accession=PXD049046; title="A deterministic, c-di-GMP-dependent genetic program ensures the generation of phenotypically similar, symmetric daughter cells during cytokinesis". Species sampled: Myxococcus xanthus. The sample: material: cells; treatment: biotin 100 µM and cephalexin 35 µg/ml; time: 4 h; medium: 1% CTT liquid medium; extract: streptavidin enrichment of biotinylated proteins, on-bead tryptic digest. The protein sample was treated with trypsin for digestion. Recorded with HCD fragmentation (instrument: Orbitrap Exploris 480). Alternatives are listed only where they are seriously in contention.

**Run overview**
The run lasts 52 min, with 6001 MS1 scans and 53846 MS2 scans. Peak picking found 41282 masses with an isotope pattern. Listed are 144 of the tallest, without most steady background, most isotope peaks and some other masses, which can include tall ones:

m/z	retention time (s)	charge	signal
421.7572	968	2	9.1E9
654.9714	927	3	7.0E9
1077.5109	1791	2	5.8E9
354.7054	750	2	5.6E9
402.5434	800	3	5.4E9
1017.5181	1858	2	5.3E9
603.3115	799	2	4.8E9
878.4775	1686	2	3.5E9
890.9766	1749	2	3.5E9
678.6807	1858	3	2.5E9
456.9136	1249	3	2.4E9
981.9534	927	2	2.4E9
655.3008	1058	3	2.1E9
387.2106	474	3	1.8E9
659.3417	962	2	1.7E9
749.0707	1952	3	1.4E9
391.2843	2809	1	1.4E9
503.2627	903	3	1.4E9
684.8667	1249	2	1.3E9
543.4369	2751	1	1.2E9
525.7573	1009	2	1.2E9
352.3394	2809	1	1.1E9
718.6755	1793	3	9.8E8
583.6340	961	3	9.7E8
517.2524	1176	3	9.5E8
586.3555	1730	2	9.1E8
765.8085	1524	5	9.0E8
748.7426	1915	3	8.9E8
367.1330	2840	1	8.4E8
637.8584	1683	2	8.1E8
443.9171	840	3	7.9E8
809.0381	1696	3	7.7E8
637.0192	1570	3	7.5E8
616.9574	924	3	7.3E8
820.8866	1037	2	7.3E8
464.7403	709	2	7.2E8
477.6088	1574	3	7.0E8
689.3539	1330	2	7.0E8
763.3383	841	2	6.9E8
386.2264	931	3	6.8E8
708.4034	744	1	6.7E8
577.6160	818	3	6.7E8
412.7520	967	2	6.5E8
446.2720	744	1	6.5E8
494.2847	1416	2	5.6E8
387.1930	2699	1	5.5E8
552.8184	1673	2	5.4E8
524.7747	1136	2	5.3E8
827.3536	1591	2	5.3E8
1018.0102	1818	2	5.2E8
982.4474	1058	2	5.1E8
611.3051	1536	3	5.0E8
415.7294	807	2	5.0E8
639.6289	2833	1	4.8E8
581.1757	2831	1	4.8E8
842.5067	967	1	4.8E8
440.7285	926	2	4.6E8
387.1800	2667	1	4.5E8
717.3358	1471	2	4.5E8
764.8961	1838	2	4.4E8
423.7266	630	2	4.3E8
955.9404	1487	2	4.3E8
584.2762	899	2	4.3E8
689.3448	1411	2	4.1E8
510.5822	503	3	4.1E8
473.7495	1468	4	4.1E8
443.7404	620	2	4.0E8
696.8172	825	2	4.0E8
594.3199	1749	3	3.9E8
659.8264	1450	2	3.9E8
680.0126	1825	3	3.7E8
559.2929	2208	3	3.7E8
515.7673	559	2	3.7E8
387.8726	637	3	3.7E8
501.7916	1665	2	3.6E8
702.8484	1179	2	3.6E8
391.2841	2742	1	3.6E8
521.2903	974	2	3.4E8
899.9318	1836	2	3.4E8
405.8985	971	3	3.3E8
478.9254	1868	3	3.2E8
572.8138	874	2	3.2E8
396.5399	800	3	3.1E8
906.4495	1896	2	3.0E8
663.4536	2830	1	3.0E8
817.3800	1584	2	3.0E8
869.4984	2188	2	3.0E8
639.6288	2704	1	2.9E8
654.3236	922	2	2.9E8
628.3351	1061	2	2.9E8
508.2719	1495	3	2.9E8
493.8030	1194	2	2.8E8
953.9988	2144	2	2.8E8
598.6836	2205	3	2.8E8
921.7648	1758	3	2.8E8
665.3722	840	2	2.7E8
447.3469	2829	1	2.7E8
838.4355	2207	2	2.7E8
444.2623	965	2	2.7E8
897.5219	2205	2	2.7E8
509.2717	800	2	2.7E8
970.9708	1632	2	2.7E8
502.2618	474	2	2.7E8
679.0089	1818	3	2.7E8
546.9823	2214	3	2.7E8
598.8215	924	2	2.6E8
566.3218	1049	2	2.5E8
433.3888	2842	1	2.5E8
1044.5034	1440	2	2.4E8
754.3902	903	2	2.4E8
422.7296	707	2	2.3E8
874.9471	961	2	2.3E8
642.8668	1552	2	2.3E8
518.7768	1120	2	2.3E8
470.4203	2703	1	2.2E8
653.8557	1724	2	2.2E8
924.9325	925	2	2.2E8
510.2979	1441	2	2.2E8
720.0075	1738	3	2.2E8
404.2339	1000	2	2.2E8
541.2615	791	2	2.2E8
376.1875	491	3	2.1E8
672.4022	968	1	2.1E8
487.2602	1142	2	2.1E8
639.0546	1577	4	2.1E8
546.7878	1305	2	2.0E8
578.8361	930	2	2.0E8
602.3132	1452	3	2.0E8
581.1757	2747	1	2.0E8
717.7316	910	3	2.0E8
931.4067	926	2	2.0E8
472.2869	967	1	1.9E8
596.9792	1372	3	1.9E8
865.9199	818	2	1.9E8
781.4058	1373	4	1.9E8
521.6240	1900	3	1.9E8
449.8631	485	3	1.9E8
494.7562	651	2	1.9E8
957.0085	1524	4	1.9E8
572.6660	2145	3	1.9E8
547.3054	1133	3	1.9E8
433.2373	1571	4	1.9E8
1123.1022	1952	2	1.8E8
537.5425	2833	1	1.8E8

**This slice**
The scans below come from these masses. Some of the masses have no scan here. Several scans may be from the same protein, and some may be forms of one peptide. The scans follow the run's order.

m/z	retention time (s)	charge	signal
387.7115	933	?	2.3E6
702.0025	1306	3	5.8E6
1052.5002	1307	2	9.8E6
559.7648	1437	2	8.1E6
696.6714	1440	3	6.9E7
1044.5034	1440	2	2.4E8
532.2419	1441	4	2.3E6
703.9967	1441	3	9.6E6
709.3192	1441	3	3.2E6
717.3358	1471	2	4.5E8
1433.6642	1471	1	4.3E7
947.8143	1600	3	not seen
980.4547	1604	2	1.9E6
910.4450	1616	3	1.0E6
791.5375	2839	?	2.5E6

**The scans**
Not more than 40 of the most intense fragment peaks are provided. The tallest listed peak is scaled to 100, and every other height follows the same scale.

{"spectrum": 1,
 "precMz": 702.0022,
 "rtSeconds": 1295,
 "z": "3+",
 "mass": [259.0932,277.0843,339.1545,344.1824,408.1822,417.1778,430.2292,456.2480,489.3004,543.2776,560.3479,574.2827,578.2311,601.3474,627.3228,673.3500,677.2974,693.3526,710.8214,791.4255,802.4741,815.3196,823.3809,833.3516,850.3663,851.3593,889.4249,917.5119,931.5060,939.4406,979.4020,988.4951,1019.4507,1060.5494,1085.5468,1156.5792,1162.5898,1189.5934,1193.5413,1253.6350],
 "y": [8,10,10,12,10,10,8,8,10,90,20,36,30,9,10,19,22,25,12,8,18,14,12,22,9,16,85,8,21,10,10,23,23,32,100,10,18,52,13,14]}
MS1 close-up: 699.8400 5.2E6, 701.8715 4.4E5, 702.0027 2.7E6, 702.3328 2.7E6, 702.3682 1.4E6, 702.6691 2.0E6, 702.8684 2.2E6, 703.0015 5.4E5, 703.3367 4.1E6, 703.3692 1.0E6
Plausible peptides:
1) M[+15.9949]EMGLVSSPAPVSEVGSGPEK: highly likely
2) MEM[+15.9949]GLVSSPAPVSEVGSGPEK: less likely
What each peak is (best match): y11 (1085.55); y11++ (543.28); y9 (889.42); y6 (574.28); b5 (578.23); y10 (988.50); b10 (1019.45); b6 (677.30); b8-H2O (833.35); y7 (673.35); b8 (851.36); y13 (1253.64); y12 (1156.58); b2 (277.08); y13++ (627.32); y4 (430.23)

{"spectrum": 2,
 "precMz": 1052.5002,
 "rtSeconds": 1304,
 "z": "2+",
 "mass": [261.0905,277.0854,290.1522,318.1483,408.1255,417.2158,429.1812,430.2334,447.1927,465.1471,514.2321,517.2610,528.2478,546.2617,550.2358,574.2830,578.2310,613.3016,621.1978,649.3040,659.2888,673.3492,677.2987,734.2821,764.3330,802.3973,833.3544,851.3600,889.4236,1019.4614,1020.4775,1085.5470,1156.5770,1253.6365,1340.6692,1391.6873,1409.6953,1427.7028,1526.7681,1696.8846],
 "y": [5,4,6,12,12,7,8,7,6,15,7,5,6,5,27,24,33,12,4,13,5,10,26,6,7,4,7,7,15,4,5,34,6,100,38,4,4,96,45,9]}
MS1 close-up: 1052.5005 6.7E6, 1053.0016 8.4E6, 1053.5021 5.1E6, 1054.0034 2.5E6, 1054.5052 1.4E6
Same neutral mass as scan 1, in a different charge state and at about the same time. Shared peaks include scan 1's b10, y4, y6, y7, y9, y11, y12 and y13.
Plausible peptides:
1) M[+15.9949]EMGLVSSPAPVSEVGSGPEK: about even
2) MEM[+15.9949]GLVSSPAPVSEVGSGPEK: less likely
What each peak is (best match): y13 (1253.64); y15 (1427.70); y16 (1526.77); y14 (1340.67); y11 (1085.55); b5 (578.23); a5 (550.24); b6 (677.30); y6 (574.28); b4 (465.15); y9 (889.42); a6 (649.30); b3 (408.13); b6-CH4SO (613.30); y7 (673.35); y18 (1696.88); b8-H2O (833.35); b7 (764.33); y4 (430.23); b5-CH4SO (514.23); b8 (851.36); y12 (1156.58); y5 (517.26); internal EM (261.09); b6-H2O (659.29); y15-H2O (1409.70); b2 (277.09); b10 (1019.46); y8 (802.40)

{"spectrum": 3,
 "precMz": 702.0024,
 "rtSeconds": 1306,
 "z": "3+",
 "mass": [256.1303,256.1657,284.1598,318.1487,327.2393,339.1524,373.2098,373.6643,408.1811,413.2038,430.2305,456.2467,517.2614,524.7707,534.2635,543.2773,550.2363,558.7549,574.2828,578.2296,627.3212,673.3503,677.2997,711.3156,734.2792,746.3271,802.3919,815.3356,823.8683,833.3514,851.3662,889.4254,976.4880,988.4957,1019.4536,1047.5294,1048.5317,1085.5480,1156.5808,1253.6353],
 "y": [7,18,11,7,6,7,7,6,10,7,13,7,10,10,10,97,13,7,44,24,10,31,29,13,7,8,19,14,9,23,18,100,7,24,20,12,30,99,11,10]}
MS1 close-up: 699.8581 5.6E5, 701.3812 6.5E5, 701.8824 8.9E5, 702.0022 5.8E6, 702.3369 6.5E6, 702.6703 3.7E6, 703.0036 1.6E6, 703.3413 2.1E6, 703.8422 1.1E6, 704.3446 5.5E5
Same precursor as scan 1 and at about the same time. A modification may sit on another residue here, which would move the fragments between the two sites. Shared peaks include scan 1's y7, y9, y10, y11, y11++, y12, y13 and y13++.
Plausible peptides:
1) MEM[+15.9949]GLVSSPAPVSEVGSGPEK: about even
2) M[+15.9949]EMGLVSSPAPVSEVGSGPEK: about even
What each peak is (best match): y9 (889.43); y11 (1085.55); y11++ (543.28); y6 (574.28); y7 (673.35); b6 (677.30); y10 (988.50); b5 (578.23); b8-H2O (833.35); b10 (1019.45); y8 (802.39); b8 (851.37); y4 (430.23); a5 (550.24); internal PVS (284.16); y12 (1156.58); y13 (1253.64); y13++ (627.32); y5 (517.26); b7-H2O (746.33); internal M[+15.9949]GL (318.15); y4-NH3 (413.20); y3 (373.21); internal SPA (256.13)

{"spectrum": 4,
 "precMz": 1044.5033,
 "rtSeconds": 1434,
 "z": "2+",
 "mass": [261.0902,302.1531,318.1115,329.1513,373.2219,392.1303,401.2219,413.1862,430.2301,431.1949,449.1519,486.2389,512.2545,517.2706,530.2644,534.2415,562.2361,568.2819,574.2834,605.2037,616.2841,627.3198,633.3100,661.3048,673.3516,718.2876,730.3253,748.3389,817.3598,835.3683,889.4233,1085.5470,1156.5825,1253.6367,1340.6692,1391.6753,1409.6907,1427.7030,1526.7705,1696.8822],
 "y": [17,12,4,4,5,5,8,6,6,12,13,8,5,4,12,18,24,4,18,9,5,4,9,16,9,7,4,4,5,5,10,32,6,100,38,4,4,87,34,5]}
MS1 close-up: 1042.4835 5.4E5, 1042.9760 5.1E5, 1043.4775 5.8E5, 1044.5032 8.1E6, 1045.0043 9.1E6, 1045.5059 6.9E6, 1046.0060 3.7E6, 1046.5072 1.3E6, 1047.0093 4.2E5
Relative to scan 1, this peptide measures about 15.99 Da lighter. Shared peaks include that scan's y4, y6, y7, y9, y11, y12, y13 and y13++. Shifted by that mass: that scan's b2 to 261.09, b5 to 562.24, b6 to 661.30, b8 to 835.37.
Plausible peptides:
1) MEMGLVSSPAPVSEVGSGPEK: almost certain
What each peak is: y13 (1253.64); y15 (1427.70); y14 (1340.67); y16 (1526.77); y11 (1085.55); b5 (562.24); y6 (574.28); a5 (534.24); b2 (261.09); b6 (661.30); b4 (449.15); internal EMGL (431.19); internal MGL (302.15); y9 (889.42); y7 (673.35); a6 (633.31); internal MGLV (401.22); y10-NH3++ (486.24); y4 (430.23); y12 (1156.58); b8-H2O (817.36); b3 (392.13); y18 (1696.88); b8 (835.37); b7 (748.34); y13++ (627.32); internal EMG (318.11); y15-H2O (1409.69); b7-H2O (730.33)

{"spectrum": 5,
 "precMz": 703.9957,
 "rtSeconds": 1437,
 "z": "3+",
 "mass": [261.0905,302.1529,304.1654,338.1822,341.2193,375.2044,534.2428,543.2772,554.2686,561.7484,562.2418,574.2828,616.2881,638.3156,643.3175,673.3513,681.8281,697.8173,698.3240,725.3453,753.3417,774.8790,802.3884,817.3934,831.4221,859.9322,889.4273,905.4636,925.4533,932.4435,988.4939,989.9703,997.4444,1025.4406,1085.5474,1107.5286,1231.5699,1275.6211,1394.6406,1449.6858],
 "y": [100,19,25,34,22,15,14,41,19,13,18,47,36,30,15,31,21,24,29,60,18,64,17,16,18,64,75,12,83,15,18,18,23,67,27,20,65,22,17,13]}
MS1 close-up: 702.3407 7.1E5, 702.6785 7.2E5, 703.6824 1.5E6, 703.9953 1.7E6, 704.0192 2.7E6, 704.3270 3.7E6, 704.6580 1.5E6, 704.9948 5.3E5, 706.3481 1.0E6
Plausible peptides: unassigned

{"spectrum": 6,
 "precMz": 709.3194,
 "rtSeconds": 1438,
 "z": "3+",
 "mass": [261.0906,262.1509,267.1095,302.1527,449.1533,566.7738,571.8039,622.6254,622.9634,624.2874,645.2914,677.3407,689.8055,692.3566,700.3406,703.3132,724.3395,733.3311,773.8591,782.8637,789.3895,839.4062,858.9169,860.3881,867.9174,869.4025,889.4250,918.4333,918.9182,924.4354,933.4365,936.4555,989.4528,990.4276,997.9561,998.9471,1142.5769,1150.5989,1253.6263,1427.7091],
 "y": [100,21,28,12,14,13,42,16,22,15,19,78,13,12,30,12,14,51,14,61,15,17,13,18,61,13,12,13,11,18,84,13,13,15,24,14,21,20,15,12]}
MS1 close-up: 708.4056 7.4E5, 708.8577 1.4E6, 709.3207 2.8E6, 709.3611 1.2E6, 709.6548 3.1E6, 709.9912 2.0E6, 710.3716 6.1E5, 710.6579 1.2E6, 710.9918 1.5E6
Plausible peptides: not identified

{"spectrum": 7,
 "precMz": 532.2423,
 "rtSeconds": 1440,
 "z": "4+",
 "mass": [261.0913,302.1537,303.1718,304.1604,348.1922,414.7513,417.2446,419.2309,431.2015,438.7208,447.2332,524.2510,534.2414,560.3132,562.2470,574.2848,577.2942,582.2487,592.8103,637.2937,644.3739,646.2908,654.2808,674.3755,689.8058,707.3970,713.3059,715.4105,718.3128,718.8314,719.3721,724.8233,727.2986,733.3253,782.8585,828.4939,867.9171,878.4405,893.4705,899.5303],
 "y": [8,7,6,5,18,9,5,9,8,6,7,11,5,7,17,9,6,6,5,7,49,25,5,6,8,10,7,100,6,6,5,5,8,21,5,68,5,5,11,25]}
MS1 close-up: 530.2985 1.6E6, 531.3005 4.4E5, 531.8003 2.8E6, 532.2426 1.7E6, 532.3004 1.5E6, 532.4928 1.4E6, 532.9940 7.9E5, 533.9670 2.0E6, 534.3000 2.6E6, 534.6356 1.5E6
Plausible peptides:
1) MEMGLVSSPAPVSEVGSGPEK with a calcium ion in place of two protons (+37.947 Da); the site is not settled: about even
What each peak is: y13++ (646.29); y15++ (733.33); b5 (562.25); y6 (574.28); y14++ (689.81); b2 (261.09); y13-H2O++ (637.29); internal MGL (302.15); a5 (534.24); y15-NH3++ (724.82); y18++ (867.92); y16++ (782.86)

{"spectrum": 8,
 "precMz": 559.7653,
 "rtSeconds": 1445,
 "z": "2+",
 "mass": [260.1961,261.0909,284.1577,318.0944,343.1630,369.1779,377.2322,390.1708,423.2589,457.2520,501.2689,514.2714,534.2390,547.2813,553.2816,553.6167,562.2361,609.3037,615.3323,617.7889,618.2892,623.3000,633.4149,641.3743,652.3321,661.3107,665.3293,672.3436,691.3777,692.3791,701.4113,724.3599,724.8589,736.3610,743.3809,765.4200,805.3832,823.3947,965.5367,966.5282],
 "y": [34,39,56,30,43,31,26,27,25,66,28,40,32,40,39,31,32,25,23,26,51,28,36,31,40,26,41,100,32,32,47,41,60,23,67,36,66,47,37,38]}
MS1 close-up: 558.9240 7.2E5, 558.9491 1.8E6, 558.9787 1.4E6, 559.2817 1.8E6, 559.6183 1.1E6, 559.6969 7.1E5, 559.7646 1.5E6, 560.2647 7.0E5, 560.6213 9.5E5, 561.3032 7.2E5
Against scan 4, the neutral mass is about 969.48 Da lighter. The peaks in common include that scan's b2, b5 and b6. Shifted by that mass: scan 4's y13 to 284.16 (y3 here).
Plausible peptides:
1) MEMGLVSSPAP: more likely than not
What each peak is: y3 (284.16); b2 (261.09); a5 (534.24); b5 (562.24); b6 (661.31)

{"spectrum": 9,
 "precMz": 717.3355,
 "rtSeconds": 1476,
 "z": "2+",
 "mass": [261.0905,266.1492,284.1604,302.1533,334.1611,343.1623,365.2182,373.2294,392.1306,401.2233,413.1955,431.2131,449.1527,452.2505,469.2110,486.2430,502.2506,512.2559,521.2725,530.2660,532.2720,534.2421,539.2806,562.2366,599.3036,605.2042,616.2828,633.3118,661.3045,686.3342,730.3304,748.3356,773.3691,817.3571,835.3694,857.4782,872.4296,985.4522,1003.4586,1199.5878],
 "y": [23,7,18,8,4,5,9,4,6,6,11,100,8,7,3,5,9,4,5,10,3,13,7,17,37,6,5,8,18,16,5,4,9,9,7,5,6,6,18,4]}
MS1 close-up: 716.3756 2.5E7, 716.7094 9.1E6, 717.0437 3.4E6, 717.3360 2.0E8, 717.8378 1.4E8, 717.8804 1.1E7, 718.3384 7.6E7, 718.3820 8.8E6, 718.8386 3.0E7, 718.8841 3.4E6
Against scan 4, the neutral mass is about 654.34 Da lighter. Recurring here: that scan's b2, b3, b4, b5, b6, b7 and b8. Moved by the same mass: scan 4's y11 to 431.21 (y4 here), y12 to 502.25 (y5 here), y13 to 599.30 (y6 here), y14 to 686.33 (y7 here), y15 to 773.37 (y8 here).
Plausible peptides:
1) MEMGLVSSPAPVSE: almost certain
What each peak is: y4 (431.21); y6 (599.30); b2 (261.09); internal PVS (284.16); b10 (1003.46); b6 (661.30); b5 (562.24); y7 (686.33); a5 (534.24); y8 (773.37); y5 (502.25); b8-H2O (817.36); internal PAPV (365.22); b4 (449.15); internal MGL (302.15); a6 (633.31); internal PAPVS (452.25); internal PAP (266.15); b8 (835.37); b10-H2O (985.45); y9 (872.43); b3 (392.13); internal MGLV (401.22); b7-H2O (730.33); internal SSPA (343.16); b7 (748.34); b12 (1199.59); y3 (334.16)

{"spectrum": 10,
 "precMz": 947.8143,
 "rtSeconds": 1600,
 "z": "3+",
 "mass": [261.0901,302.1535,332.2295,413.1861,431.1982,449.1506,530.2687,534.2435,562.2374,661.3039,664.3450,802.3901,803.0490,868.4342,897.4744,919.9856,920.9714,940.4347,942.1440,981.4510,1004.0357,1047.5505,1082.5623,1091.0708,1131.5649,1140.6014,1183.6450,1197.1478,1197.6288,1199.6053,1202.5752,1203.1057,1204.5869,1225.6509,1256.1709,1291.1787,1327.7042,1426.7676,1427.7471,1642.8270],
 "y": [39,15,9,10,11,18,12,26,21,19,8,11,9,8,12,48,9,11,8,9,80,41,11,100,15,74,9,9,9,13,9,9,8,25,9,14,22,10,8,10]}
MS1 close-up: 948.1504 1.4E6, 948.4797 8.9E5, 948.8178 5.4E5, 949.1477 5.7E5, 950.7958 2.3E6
Compared with scan 4, the neutral mass is about 753.43 Da heavier. Shared peaks include scan 4's b2, b4, b5 and b6. Shifted by that mass, divided by the ion's charge: scan 4's y4 to 1183.65 (y9 here), y6 to 1327.70 (y11 here), y7 to 1426.77 (y12 here), y9 to 1642.83 (y14 here), y13++ to 1004.04 (y18++ here).
Plausible peptides:
1) MEMGLVSSPAPVSEVGSGPEK[+226.0776]TIGKK: more likely than not
2) MEMGLVSSPAPVSEVGSGPEKTIGK[+226.0776]K: less likely
What each peak is (best match): y20++ (1091.07); y18++ (1004.04); y21++ (1140.60); y16++ (919.99); y19++ (1047.55); b2 (261.09); a5 (534.24); y23++ (1225.65); y11 (1327.70); b5 (562.24); b6 (661.30); b4 (449.15); internal MGL (302.15); y24++ (1291.18); y20-NH3++ (1082.56); internal EMGL (431.20); y14 (1642.83); y12 (1426.77); y3 (332.23); y9 (1183.65); y22++ (1197.15); precursor-NH3+++ (942.14); y11++ (664.35)

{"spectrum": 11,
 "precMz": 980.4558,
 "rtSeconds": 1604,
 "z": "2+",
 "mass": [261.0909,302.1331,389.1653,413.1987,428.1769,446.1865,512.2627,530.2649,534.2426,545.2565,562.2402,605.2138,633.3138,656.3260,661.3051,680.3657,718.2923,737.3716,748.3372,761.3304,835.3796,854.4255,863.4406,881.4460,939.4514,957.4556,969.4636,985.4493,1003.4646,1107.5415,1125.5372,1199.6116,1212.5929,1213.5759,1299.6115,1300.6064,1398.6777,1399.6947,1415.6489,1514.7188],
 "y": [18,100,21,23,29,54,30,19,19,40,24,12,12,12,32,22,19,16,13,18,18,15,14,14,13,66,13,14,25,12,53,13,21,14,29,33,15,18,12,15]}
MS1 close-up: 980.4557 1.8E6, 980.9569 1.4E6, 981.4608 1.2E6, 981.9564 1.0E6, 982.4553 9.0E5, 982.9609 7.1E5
Compared with scan 4, the neutral mass is about 128.10 Da lighter. Shared peaks include that scan's b2, b5, b6, b7 and b8. Moved by the same mass: that scan's y4 to 302.13 (y3 here), y6 to 446.19 (y5 here), y7 to 545.26 (y6 here), y9 to 761.33 (y8 here), y11 to 957.46 (y10 here).
Plausible peptides:
1) MEMGLVSSPAPVSEVGSGPE: almost certain
What each peak is: y3 (302.13); y10 (957.46); y5 (446.19); y12 (1125.54); y6 (545.26); y14 13C (1300.61); b6 (661.31); y5-H2O (428.18); y14 (1299.61); b10 (1003.46); b5 (562.24); y4 (389.17); y13 (1212.59); a5 (534.24); y8 (761.33); b2 (261.09); b8 (835.38); b15 (1514.72); y15 (1398.68); b10-H2O (985.45); y10-H2O (939.45); b7 (748.34); y12-H2O (1107.54); b14 (1415.65); a6 (633.31)

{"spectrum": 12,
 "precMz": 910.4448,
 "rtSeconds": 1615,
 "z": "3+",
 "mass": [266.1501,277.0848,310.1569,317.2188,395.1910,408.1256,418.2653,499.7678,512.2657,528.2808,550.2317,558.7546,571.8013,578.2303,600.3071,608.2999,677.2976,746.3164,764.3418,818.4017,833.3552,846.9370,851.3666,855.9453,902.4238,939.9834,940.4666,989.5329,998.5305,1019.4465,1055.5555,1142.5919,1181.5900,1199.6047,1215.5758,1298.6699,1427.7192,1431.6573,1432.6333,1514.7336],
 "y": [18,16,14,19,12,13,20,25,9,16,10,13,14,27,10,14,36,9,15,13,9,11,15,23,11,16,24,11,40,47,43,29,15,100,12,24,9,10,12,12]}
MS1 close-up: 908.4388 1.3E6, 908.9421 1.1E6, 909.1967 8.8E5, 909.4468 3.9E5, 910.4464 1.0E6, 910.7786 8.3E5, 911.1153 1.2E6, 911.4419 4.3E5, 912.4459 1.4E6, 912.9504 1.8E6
Compared with scan 1, the neutral mass is about 625.33 Da heavier. Shared peaks include scan 1's b2, b5, b6, b8 and b10. Shifted by that mass, divided by the ion's charge: scan 1's y4 to 1055.56 (y8 here), y6 to 1199.60 (y10 here), y7 to 1298.67 (y11 here), y9 to 1514.73 (y13 here), y11++ to 855.95 (y15++ here).
Plausible peptides:
1) M[+15.9949]EMGLVSSPAPVSEVGSGPEK[+226.0776]TIGK: highly likely
What each peak is: y10 (1199.60); b10 (1019.45); y8 (1055.56); y7 (998.53); b6 (677.30); y9 (1142.59); b5 (578.23); y7++ (499.77); y11 (1298.67); y15++ (855.95); y4 (418.27); y3 (317.22); internal PAP (266.15); y17++ (939.98); b2 (277.08); y8++ (528.28); b7 (764.34); y10-H2O (1181.59); b8 (851.37); y9++ (571.80); b3 (408.13); b12 (1215.58); y13 (1514.73); y15-H2O++ (846.94); b14 (1431.66); y10++ (600.31); a5 (550.23); b7-H2O (746.32); b8-H2O (833.36); y12 (1427.72)

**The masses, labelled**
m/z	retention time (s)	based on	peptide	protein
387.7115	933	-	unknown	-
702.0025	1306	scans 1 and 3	M[+15.9949]EMGLVSSPAPVSEVGSGPEK (site uncertain)	PspA/IM30 family protein (A0A7Y4HL97)
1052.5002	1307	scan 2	M[+15.9949]EMGLVSSPAPVSEVGSGPEK (site uncertain)	PspA/IM30 family protein (A0A7Y4HL97)
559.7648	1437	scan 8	MEMGLVSSPAP (uncertain)	PspA/IM30 family protein (A0A7Y4HL97), if the peptide is right
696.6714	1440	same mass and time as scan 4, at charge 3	MEMGLVSSPAPVSEVGSGPEK	PspA/IM30 family protein (A0A7Y4HL97)
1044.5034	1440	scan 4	MEMGLVSSPAPVSEVGSGPEK	PspA/IM30 family protein (A0A7Y4HL97)
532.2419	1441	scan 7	MEMGLVSSPAPVSEVGSGPEK, carrying a calcium ion in place of two protons (+37.947 Da) at an undetermined site (only a guess)	PspA/IM30 family protein (A0A7Y4HL97), if the peptide is right
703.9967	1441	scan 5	unknown	-
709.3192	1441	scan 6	unknown	-
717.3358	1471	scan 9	MEMGLVSSPAPVSE	PspA/IM30 family protein (A0A7Y4HL97)
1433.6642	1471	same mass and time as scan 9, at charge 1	MEMGLVSSPAPVSE	PspA/IM30 family protein (A0A7Y4HL97)
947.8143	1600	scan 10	MEMGLVSSPAPVSEVGSGPEK[+226.0776]TIGKK (site uncertain)	PspA/IM30 family protein (A0A7Y4HL97)
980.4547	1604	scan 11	MEMGLVSSPAPVSEVGSGPE	PspA/IM30 family protein (A0A7Y4HL97)
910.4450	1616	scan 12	M[+15.9949]EMGLVSSPAPVSEVGSGPEK[+226.0776]TIGK	PspA/IM30 family protein (A0A7Y4HL97)
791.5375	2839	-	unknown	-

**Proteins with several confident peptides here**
- Scans 1, 2, 3, 4, 9, 10, 11 and 12: 5 peptides of PspA/IM30 family protein (HNV28_16250, A0A7Y4HL97). These scans cover residues 216-241 of its 245 residues. Scans 7 and 8 may belong here too.